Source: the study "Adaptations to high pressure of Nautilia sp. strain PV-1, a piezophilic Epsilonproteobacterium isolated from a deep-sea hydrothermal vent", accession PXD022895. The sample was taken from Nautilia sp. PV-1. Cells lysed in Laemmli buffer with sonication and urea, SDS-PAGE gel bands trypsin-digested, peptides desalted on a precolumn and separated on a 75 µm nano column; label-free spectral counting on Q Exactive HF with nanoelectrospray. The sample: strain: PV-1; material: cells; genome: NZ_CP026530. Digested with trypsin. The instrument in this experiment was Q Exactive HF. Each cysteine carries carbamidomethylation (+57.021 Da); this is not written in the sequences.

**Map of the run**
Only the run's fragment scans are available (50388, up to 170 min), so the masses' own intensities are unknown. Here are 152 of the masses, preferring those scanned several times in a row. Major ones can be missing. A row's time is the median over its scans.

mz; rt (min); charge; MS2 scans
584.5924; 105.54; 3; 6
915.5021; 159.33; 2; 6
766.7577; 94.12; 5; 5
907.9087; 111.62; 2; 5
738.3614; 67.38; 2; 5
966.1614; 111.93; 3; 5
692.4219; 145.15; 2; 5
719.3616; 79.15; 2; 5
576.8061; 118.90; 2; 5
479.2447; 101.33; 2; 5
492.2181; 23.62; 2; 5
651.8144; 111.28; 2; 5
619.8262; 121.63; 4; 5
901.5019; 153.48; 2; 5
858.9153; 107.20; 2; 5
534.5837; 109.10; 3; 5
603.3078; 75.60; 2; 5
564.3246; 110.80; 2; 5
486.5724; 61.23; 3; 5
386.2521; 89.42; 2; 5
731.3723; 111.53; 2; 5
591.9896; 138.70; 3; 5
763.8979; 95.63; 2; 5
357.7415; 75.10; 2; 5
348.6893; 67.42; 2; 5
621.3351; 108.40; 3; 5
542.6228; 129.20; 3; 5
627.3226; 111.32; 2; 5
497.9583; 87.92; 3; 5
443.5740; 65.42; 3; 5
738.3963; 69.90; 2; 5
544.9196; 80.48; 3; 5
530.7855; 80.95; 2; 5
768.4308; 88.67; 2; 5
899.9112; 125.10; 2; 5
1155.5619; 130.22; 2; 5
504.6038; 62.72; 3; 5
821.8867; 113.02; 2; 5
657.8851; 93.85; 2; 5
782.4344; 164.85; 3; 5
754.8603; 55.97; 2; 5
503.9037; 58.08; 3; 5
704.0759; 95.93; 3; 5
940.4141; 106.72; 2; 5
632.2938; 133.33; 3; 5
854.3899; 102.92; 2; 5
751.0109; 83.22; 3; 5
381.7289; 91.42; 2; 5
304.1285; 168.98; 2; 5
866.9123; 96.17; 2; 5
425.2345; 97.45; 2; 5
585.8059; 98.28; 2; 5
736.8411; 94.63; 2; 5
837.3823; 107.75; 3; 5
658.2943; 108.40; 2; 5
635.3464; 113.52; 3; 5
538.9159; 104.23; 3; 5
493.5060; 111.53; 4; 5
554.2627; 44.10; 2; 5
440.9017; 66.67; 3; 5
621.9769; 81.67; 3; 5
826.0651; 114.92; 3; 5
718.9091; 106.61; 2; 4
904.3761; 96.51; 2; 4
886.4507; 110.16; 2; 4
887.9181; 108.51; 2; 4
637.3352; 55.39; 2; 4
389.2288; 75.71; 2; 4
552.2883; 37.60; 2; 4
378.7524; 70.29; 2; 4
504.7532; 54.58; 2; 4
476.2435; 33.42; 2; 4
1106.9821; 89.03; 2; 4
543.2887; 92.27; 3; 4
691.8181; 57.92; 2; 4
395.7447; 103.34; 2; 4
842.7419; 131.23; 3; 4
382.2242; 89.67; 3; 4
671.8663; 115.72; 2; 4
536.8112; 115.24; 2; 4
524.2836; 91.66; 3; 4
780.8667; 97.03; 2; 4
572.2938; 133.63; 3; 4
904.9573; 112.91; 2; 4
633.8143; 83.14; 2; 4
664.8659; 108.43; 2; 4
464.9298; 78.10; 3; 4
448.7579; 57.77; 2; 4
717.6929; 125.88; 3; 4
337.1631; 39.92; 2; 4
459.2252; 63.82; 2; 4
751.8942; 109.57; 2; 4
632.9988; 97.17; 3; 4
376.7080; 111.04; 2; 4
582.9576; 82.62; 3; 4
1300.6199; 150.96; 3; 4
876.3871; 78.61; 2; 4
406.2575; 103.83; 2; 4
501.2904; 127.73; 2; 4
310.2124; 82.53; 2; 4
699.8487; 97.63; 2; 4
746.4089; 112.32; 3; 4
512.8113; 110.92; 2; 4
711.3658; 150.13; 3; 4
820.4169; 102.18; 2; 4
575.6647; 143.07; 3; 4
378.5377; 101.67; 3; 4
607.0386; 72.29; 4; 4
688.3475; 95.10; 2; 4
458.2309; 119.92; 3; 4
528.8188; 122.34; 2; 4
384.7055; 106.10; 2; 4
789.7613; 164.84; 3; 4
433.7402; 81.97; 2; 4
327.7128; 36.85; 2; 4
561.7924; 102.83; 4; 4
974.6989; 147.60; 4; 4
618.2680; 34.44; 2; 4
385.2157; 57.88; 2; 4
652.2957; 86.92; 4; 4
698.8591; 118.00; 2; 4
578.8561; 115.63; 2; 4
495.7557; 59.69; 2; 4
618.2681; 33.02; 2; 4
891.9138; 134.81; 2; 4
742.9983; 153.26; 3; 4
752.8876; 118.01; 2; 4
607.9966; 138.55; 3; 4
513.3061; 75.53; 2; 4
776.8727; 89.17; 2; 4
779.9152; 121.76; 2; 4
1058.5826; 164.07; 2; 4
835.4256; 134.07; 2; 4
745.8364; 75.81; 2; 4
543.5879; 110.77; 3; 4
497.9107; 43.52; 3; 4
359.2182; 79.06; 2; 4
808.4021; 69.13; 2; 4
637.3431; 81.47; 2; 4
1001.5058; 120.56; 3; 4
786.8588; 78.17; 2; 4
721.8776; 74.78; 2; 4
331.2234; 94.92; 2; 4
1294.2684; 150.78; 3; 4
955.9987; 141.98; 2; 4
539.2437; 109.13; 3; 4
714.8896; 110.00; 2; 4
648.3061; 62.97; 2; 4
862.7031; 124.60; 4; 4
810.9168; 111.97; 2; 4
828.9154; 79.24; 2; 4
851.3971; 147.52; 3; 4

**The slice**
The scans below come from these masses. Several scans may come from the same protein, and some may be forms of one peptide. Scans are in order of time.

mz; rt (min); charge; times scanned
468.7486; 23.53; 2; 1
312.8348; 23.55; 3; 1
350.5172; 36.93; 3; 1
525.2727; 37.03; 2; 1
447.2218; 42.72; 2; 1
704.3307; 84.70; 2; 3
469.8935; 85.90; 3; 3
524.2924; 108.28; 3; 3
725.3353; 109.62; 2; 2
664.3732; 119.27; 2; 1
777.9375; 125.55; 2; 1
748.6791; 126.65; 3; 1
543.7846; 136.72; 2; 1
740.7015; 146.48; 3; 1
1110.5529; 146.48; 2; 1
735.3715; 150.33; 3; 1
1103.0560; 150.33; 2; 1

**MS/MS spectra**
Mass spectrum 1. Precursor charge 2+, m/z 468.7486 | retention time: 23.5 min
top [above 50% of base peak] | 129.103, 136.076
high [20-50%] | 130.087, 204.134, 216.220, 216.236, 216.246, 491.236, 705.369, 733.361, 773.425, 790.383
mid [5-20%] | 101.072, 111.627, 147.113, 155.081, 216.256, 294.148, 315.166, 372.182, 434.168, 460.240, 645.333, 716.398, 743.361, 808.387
Best hit: YGNRIEGK
Confidence: 0.99
Protein: Glutamyl-tRNA(Gln) amidotransferase subunit A (gatA, B9L901, Nautilia profundicola)
Marked peaks: 147.113 y1 | 204.134 y2 | 716.398 y6 | 773.425 y7 | 491.236 b4 | 733.361 b6 | 790.383 b7 | 129.103 y1-H2O | 130.087 y1-NH3 | 315.166 y3-H2O | 294.148 b5-NH3²⁺ | 705.369 a6 | 136.076 immonium Y

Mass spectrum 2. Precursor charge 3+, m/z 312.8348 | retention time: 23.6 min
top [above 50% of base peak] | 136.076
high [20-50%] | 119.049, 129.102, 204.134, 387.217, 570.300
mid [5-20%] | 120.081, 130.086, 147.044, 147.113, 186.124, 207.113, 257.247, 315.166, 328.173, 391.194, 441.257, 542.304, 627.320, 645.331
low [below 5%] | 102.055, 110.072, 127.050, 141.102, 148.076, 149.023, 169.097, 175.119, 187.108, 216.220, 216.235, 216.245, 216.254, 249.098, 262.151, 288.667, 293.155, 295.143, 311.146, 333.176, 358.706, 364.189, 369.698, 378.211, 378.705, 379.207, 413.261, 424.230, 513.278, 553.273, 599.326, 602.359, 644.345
Best hit: YGNRIEGK
Confidence: 0.99
Protein: Glutamyl-tRNA(Gln) amidotransferase subunit A (gatA, B9L901, Nautilia profundicola)
Marked peaks: 147.113 y1 | 204.134 y2 | 333.176 y3 | 602.359 y5 | 358.706 y6²⁺ | 387.217 y7²⁺ | 129.102 y1-H2O | 130.086 y1-NH3 | 186.124 y2-H2O | 187.108 y2-NH3 | 315.166 y3-H2O | 378.211 y7-H2O²⁺ | 378.705 y7-NH3²⁺ | 328.173 int(GNR) | 441.257 int(GNRI) | 513.278 int(NRIE) | 102.055 immonium E | 136.076 immonium Y

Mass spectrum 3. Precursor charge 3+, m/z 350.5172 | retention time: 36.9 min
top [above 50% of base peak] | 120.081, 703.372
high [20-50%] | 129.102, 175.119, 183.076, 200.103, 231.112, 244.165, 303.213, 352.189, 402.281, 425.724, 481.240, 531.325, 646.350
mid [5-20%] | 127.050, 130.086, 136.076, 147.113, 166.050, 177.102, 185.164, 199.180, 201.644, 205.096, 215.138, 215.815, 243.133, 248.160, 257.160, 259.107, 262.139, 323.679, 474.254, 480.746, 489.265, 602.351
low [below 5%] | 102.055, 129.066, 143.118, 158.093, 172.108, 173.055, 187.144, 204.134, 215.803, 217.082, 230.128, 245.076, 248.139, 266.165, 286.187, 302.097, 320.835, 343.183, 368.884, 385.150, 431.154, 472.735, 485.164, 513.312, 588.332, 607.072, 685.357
Best hit: AQFGDEVKR
Confidence: 0.99
Protein: Glutamyl-tRNA(Gln) amidotransferase subunit A (gatA, B9L901, Nautilia profundicola)
Marked peaks: 175.119 y1 | 303.213 y2 | 402.281 y3 | 201.644 y3²⁺ | 531.325 y4 | 266.165 y4²⁺ | 646.350 y5 | 323.679 y5²⁺ | 703.372 y6 | 352.189 y6²⁺ | 425.724 y7²⁺ | 200.103 b2 | 158.093 y1-NH3 | 286.187 y2-NH3 | 513.312 y4-H2O | 257.160 y4-H2O²⁺ | 685.357 y6-H2O | 343.183 y6-H2O²⁺ | 480.746 y8-H2O²⁺ | 481.240 y8-NH3²⁺ | 183.076 b2-NH3 | 172.108 a2 | 173.055 int(GD) | 177.102 int(FG-CO) | 205.096 int(FG) | 217.082 int(DE-CO) | 245.076 int(DE) | 302.097 int(GDE) | 102.055 immonium E | 120.081 immonium F

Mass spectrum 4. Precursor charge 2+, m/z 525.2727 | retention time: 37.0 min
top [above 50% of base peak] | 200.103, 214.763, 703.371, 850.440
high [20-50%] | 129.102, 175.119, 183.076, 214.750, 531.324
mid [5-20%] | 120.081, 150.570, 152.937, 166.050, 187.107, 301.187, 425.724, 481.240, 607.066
The same neutral mass as scan 3, at another charge and at about the same time. The peaks in common include scan 3's b2, y1, y4, y6 and y7²⁺.
Best hit: AQFGDEVKR
Confidence: 0.99
Protein: Glutamyl-tRNA(Gln) amidotransferase subunit A (gatA, B9L901, Nautilia profundicola)
Marked peaks: 175.119 y1 | 531.324 y4 | 703.371 y6 | 850.440 y7 | 425.724 y7²⁺ | 200.103 b2 | 481.240 y8-NH3²⁺ | 183.076 b2-NH3 | 120.081 immonium F

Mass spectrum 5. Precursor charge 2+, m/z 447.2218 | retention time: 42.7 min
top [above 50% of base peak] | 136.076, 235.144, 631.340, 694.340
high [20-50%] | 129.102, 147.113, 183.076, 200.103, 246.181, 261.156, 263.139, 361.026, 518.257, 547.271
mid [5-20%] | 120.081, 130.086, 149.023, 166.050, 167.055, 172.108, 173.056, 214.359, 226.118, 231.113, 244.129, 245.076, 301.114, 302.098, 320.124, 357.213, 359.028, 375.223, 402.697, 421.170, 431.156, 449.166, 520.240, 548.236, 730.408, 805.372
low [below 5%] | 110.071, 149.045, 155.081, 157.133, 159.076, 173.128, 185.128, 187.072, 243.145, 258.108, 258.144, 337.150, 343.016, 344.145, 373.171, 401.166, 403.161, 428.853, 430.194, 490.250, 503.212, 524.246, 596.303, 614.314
Compared with scan 3, the neutral mass is about 156.10 Da lighter. Shared peaks include scan 3's b2. Shifted by that mass: scan 3's y2 to 147.113 (y1 here), y3 to 246.181 (y2 here), y4 to 375.223 (y3 here), y5 to 490.250 (y4 here), y6 to 547.271 (y5 here).
Best hit: AQFGDEVK
Confidence: 0.98
Protein: Glutamyl-tRNA(Gln) amidotransferase subunit A (gatA, B9L901, Nautilia profundicola)
Marked peaks: 147.113 y1 | 246.181 y2 | 375.223 y3 | 490.250 y4 | 547.271 y5 | 694.340 y6 | 200.103 b2 | 129.102 y1-H2O | 130.086 y1-NH3 | 357.213 y3-H2O | 805.372 y7-NH3 | 402.697 y7-H2O²⁺ | 183.076 b2-NH3 | 172.108 a2 | 302.098 int(GDE) | 320.124 int(FGD) | 344.145 int(DEV) | 401.166 int(GDEV) | 449.166 int(FGDE) | 120.081 immonium F

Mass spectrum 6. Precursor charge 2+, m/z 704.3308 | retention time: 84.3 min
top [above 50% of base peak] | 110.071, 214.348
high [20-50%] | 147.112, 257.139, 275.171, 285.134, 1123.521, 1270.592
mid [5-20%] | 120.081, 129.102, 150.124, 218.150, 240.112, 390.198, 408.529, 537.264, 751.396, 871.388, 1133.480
Best hit: HFDEQTLFDGAK
Confidence: 0.99
Protein: Glutamyl-tRNA(Gln) amidotransferase subunit A (gatA, B9L901, Nautilia profundicola)
Marked peaks: 147.112 y1 | 218.150 y2 | 275.171 y3 | 390.198 y4 | 537.264 y5 | 751.396 y7 | 1123.521 y10 | 1270.592 y11 | 285.134 b2 | 871.388 b7 | 1133.480 b9 | 129.102 y1-H2O | 257.139 a2 | 110.071 immonium H | 120.081 immonium F

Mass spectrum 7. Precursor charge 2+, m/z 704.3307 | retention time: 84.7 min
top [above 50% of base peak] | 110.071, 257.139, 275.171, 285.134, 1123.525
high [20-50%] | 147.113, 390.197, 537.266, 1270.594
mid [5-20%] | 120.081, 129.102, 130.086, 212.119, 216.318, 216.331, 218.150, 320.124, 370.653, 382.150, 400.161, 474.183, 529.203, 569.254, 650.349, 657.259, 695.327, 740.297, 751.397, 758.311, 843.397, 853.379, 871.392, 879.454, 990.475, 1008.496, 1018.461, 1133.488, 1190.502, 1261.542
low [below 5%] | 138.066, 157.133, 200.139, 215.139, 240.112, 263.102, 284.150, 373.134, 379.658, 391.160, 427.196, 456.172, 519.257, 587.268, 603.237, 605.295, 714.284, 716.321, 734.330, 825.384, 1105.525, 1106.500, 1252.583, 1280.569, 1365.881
Same precursor as scan 6 and at about the same time. Recurring here: that scan's y1, y2, y3, y4, y5, y7, y10 and y11.
Best hit: HFDEQTLFDGAK
Confidence: 0.99
Protein: Glutamyl-tRNA(Gln) amidotransferase subunit A (gatA, B9L901, Nautilia profundicola)
Marked peaks: 147.113 y1 | 218.150 y2 | 275.171 y3 | 390.197 y4 | 537.266 y5 | 650.349 y6 | 751.397 y7 | 879.454 y8 | 1008.496 y9 | 1123.525 y10 | 1270.594 y11 | 285.134 b2 | 400.161 b3 | 529.203 b4 | 657.259 b5 | 758.311 b6 | 379.658 b6²⁺ | 871.392 b7 | 1018.461 b8 | 1133.488 b9 | 1190.502 b10 | 1261.542 b11 | 129.102 y1-H2O | 130.086 y1-NH3 | 200.139 y2-H2O | 519.257 y5-H2O | 1106.500 y10-NH3 | 1252.583 y11-H2O | 382.150 b3-H2O | 740.297 b6-H2O | 370.653 b6-H2O²⁺ | 853.379 b7-H2O | 427.196 b7-H2O²⁺ | 257.139 a2 | 843.397 a7 | 695.327 parent-H2O²⁺ | 215.139 int(TL) | 263.102 int(FD) | 320.124 int(FDG) | 373.134 int(DEQ) | 391.160 int(FDGA) | 474.183 int(DEQT) | 110.071 immonium H | 120.081 immonium F

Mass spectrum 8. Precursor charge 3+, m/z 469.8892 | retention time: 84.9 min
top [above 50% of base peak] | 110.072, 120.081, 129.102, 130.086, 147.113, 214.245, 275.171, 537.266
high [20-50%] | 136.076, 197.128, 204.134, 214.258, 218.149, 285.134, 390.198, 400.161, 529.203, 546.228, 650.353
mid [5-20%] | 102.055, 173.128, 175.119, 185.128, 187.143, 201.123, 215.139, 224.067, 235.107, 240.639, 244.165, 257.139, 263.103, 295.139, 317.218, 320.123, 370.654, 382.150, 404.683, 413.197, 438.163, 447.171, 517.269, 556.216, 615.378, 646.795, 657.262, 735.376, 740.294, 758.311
Same neutral mass as scan 7, at another charge and at about the same time. The peaks in common include scan 7's b5, b6, y1, y2, y3, y4, y5 and y6.
Best hit: HFDEQTLFDGAK
Confidence: 0.99
Protein: Glutamyl-tRNA(Gln) amidotransferase subunit A (gatA, B9L901, Nautilia profundicola)
Marked peaks: 147.113 y1 | 218.149 y2 | 275.171 y3 | 390.198 y4 | 537.266 y5 | 650.353 y6 | 285.134 b2 | 400.161 b3 | 529.203 b4 | 657.262 b5 | 758.311 b6 | 129.102 y1-H2O | 130.086 y1-NH3 | 201.123 y2-NH3 | 382.150 b3-H2O | 740.294 b6-H2O | 370.654 b6-H2O²⁺ | 257.139 a2 | 187.143 int(TL-CO) | 197.128 int(TL-H2O) | 215.139 int(TL) | 235.107 int(FD-CO) | 263.103 int(FD) | 320.123 int(FDG) | 102.055 immonium E | 110.072 immonium H | 120.081 immonium F

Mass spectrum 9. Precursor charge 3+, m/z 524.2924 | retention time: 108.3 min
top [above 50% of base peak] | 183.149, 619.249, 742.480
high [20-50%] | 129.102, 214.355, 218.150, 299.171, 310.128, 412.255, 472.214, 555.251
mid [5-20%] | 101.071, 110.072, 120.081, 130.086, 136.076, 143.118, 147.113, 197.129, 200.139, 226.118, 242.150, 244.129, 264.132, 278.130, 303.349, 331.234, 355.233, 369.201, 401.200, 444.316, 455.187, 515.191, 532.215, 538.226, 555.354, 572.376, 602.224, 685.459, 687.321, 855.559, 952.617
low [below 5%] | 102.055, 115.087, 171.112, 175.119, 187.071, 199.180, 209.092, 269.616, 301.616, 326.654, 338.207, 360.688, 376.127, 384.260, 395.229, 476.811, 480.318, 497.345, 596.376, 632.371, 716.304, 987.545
Best hit: DKNNM[Oxidation]PIGLQLIAK
Confidence: 0.99
Protein: Glutamyl-tRNA(Gln) amidotransferase subunit A (gatA, B9L901, Nautilia profundicola)
Marked peaks: 147.113 y1 | 218.150 y2 | 331.234 y3 | 444.316 y4 | 572.376 y5 | 685.459 y6 | 742.480 y7 | 855.559 y8 | 952.617 y9 | 476.811 y9²⁺ | 244.129 b2 | 472.214 b4 | 619.249 b5 | 310.128 b5²⁺ | 716.304 b6 | 129.102 y1-H2O | 130.086 y1-NH3 | 200.139 y2-H2O | 555.354 y5-NH3 | 226.118 b2-H2O | 455.187 b4-NH3 | 555.251 b5-CH4SO | 602.224 b5-NH3 | 301.616 b5-NH3²⁺ | 143.118 int(IG-CO) | 171.112 int(IG) | 242.150 int(LQ) | 299.171 int(GLQ) | 355.233 int(LQL) | 376.127 int(NNM[Oxidation]) | 412.255 int(IGLQ) | 101.071 immonium Q

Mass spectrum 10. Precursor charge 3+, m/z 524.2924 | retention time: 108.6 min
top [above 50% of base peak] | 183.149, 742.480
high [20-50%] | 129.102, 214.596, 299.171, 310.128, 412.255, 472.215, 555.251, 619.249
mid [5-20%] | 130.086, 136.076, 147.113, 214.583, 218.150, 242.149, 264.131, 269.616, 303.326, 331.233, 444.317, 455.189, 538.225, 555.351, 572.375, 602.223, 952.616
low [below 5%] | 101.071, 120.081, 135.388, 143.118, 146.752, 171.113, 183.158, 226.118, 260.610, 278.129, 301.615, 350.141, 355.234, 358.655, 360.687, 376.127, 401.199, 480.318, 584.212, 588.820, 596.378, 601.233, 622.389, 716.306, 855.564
The same precursor as scan 9 and at about the same time. Recurring here: scan 9's y1, y2, y3, y4, y5, y7, y8 and y9.
Best hit: DKNNM[Oxidation]PIGLQLIAK
Confidence: 0.99
Protein: Glutamyl-tRNA(Gln) amidotransferase subunit A (gatA, B9L901, Nautilia profundicola)
Marked peaks: 147.113 y1 | 218.150 y2 | 331.233 y3 | 444.317 y4 | 572.375 y5 | 742.480 y7 | 855.564 y8 | 952.616 y9 | 472.215 b4 | 619.249 b5 | 310.128 b5²⁺ | 716.306 b6 | 358.655 b6²⁺ | 129.102 y1-H2O | 130.086 y1-NH3 | 555.351 y5-NH3 | 226.118 b2-H2O | 455.189 b4-NH3 | 555.251 b5-CH4SO | 601.233 b5-H2O | 602.223 b5-NH3 | 301.615 b5-NH3²⁺ | 350.141 b6-NH3²⁺ | 143.118 int(IG-CO) | 171.113 int(IG) | 242.149 int(LQ) | 299.171 int(GLQ) | 355.234 int(LQL) | 376.127 int(NNM[Oxidation]) | 412.255 int(IGLQ) | 622.389 int(PIGLQL) | 101.071 immonium Q

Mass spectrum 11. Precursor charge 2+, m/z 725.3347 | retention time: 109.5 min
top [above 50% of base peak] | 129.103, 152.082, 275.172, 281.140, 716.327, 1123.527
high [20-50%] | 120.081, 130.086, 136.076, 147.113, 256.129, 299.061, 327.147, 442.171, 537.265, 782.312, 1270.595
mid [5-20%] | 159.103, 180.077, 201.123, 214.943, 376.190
Compared with scan 6, the neutral mass is about 42.01 Da heavier. Shared peaks include scan 6's y1, y3, y5, y10 and y11. Moved by the same mass: scan 6's b2 to 327.147.
Best hit: [Acetyl]-HFDEQTLFDGAK
Confidence: 0.80
Protein: Glutamyl-tRNA(Gln) amidotransferase subunit A (gatA, B9L901, Nautilia profundicola), if the peptide is right
Marked peaks: 147.113 y1 | 275.172 y3 | 537.265 y5 | 1123.527 y10 | 1270.595 y11 | 180.077 b1 | 327.147 b2 | 442.171 b3 | 129.103 y1-H2O | 130.086 y1-NH3 | 201.123 y2-NH3 | 782.312 b6-H2O | 152.082 a1 | 716.327 parent-H2O²⁺ | 120.081 immonium F

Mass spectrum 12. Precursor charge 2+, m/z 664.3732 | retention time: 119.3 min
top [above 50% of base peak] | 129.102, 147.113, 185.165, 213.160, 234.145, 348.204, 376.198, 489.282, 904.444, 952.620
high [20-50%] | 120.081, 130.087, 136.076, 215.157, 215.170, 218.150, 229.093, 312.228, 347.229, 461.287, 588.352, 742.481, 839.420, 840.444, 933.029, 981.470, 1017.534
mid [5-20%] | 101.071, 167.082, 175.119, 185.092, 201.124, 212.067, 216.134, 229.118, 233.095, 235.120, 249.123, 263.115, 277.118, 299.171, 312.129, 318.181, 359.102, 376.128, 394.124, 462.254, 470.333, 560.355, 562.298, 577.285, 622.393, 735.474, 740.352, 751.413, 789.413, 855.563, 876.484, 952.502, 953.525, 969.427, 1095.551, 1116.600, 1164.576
Relative to scan 9, the neutral mass is about 243.12 Da lighter. The peaks in common include that scan's y1, y2, y7, y8 and y9. Moved by the same mass: that scan's b4 to 229.093 (b2 here), b5 to 376.128 (b3 here).
Best hit: NNM[Oxidation]PIGLQLIAK
Confidence: 0.90
Protein: Glutamyl-tRNA(Gln) amidotransferase subunit A (gatA, B9L901, Nautilia profundicola)
Marked peaks: 147.113 y1 | 218.150 y2 | 742.481 y7 | 855.563 y8 | 952.620 y9 | 229.093 b2 | 376.128 b3 | 129.102 y1-H2O | 130.087 y1-NH3 | 201.124 y2-NH3 | 212.067 b2-NH3 | 312.129 b3-CH4SO | 359.102 b3-NH3 | 101.071 immonium Q

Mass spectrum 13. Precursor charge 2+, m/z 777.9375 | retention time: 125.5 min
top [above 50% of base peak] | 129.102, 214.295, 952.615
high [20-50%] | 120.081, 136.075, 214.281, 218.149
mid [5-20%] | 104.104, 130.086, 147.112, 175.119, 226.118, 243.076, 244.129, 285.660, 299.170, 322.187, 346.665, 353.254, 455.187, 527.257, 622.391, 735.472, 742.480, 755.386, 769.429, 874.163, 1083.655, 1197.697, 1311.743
Compared with scan 9, this peptide measures about 15.99 Da lighter. The peaks in common include scan 9's b2, y1, y2, y7 and y9.
Best hit: DKNNMPIGLQLIAK
Confidence: 0.99
Protein: Glutamyl-tRNA(Gln) amidotransferase subunit A (gatA, B9L901, Nautilia profundicola)
Marked peaks: 147.112 y1 | 218.149 y2 | 742.480 y7 | 952.615 y9 | 1083.655 y10 | 1197.697 y11 | 1311.743 y12 | 244.129 b2 | 129.102 y1-H2O | 130.086 y1-NH3 | 226.118 b2-H2O | 455.187 b4-NH3 | 769.429 parent-NH3²⁺ | 299.170 int(GLQ) | 622.391 int(PIGLQL)

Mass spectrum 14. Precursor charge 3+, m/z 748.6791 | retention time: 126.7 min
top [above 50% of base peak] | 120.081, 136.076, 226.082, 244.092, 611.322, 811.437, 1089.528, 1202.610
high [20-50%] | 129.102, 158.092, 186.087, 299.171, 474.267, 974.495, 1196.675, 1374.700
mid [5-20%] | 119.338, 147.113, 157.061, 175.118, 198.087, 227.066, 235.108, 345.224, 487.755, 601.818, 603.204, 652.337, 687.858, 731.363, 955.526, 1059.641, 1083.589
Best hit: no reliable match

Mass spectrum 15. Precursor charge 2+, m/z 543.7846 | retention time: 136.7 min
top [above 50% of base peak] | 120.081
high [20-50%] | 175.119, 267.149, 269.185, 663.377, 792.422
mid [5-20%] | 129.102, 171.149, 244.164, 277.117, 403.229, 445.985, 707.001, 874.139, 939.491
Best hit: FFEFILDR
Confidence: 0.95
Protein: diguanylate cyclase (NAMH_1114, B9LA54, Nautilia profundicola)
Marked peaks: 175.119 y1 | 403.229 y3 | 663.377 y5 | 792.422 y6 | 939.491 y7 | 267.149 a2 | 277.117 int(FE) | 120.081 immonium F

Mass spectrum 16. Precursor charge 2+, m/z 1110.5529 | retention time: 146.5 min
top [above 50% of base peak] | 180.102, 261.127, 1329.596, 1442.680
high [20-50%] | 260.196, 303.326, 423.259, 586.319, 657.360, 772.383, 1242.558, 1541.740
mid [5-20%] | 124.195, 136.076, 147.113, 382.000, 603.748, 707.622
Best hit: IM[Oxidation]LGTFVLSSGYYDAYYLK
Confidence: 0.99
Protein: Glutamyl-tRNA(Gln) amidotransferase subunit A (gatA, B9L901, Nautilia profundicola)
Marked peaks: 147.113 y1 | 260.196 y2 | 423.259 y3 | 586.319 y4 | 657.360 y5 | 772.383 y6 | 1242.558 y10 | 1329.596 y11 | 1442.680 y12 | 1541.740 y13 | 261.127 b2 | 136.076 immonium Y

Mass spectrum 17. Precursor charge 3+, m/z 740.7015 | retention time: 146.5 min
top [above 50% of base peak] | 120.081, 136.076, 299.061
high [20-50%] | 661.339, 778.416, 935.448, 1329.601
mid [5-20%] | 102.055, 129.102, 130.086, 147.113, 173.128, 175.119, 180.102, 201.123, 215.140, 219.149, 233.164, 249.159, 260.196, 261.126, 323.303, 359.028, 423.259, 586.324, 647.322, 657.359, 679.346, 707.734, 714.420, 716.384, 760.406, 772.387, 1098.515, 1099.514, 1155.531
Same neutral mass as scan 16, in a different charge state and at about the same time. The peaks in common include that scan's b2, y1, y2, y3, y4, y5, y6 and y11.
Best hit: IM[Oxidation]LGTFVLSSGYYDAYYLK
Confidence: 0.99
Protein: Glutamyl-tRNA(Gln) amidotransferase subunit A (gatA, B9L901, Nautilia profundicola)
Marked peaks: 147.113 y1 | 260.196 y2 | 423.259 y3 | 586.324 y4 | 657.359 y5 | 772.387 y6 | 935.448 y7 | 1098.515 y8 | 1155.531 y9 | 1329.601 y11 | 261.126 b2 | 679.346 b6 | 778.416 b7 | 129.102 y1-H2O | 130.086 y1-NH3 | 661.339 b6-H2O | 714.420 b7-CH4SO | 760.406 b7-H2O | 173.128 int(LS-CO) | 201.123 int(LS) | 120.081 immonium F | 136.076 immonium Y | 1099.514 y8 isotope

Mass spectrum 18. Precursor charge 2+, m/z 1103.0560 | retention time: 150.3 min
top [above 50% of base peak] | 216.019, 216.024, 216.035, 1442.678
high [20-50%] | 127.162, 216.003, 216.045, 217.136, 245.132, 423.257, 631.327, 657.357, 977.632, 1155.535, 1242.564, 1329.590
Best hit: IMLGTFVLSSGYYDAYYLK via the M+1 peak
Confidence: 0.90
Protein: Glutamyl-tRNA(Gln) amidotransferase subunit A (gatA, B9L901, Nautilia profundicola)
Marked peaks: 423.257 y3 | 657.357 y5 | 1155.535 y9 | 1242.564 y10 | 1329.590 y11 | 1442.678 y12 | 245.132 b2 | 217.136 a2

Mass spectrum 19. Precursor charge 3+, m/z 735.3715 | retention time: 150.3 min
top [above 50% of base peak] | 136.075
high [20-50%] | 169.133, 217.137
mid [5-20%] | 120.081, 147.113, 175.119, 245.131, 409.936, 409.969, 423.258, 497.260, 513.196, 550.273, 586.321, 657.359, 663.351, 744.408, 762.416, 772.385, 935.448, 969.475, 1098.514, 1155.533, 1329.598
Against scan 17, the neutral mass is about 15.99 Da lighter. The peaks in common include that scan's y3, y4, y5, y6, y7, y8, y9 and y11. Moved by the same mass: that scan's b2 to 245.131, b6 to 663.351, b7 to 762.416.
Best hit: IMLGTFVLSSGYYDAYYLK
Confidence: 0.99
Protein: Glutamyl-tRNA(Gln) amidotransferase subunit A (gatA, B9L901, Nautilia profundicola)
Marked peaks: 147.113 y1 | 423.258 y3 | 586.321 y4 | 657.359 y5 | 772.385 y6 | 935.448 y7 | 1098.514 y8 | 1155.533 y9 | 1329.598 y11 | 245.131 b2 | 663.351 b6 | 762.416 b7 | 744.408 b7-H2O | 217.137 a2 | 513.196 int(YYDA) | 120.081 immonium F | 136.075 immonium Y

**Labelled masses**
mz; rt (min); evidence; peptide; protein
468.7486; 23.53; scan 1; YGNRIEGK; gatA
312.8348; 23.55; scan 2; YGNRIEGK; gatA
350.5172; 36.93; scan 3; AQFGDEVKR; gatA
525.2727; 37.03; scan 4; AQFGDEVKR; gatA
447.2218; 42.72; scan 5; AQFGDEVK; gatA
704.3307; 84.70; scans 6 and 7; HFDEQTLFDGAK; gatA
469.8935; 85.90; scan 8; HFDEQTLFDGAK; gatA
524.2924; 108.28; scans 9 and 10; DKNNM[Oxidation]PIGLQLIAK; gatA
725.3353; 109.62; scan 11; [Acetyl]-HFDEQTLFDGAK (uncertain); gatA, if the peptide is right
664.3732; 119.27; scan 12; NNM[Oxidation]PIGLQLIAK; gatA
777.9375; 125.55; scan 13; DKNNMPIGLQLIAK; gatA
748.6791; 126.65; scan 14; unassigned; -
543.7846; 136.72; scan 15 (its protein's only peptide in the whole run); FFEFILDR; diguanylate cyclase (B9LA54) (rests on one peptide)
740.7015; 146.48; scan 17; IM[Oxidation]LGTFVLSSGYYDAYYLK; gatA
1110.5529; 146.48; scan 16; IM[Oxidation]LGTFVLSSGYYDAYYLK; gatA
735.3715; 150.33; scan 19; IMLGTFVLSSGYYDAYYLK; gatA
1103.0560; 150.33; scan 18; IMLGTFVLSSGYYDAYYLK via the M+1 peak; gatA

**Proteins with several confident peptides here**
- Scans 1, 2, 3, 4, 5, 6, 7, 8, 9, 10, 12, 13, 16, 17, 18 and 19: 7 peptides of Glutamyl-tRNA(Gln) amidotransferase subunit A (gatA, B9L901, Nautilia profundicola). These scans cover residues 302-309, 320-328, 330-348 and 416-441 of its 451 residues. Scan 11 may belong here too.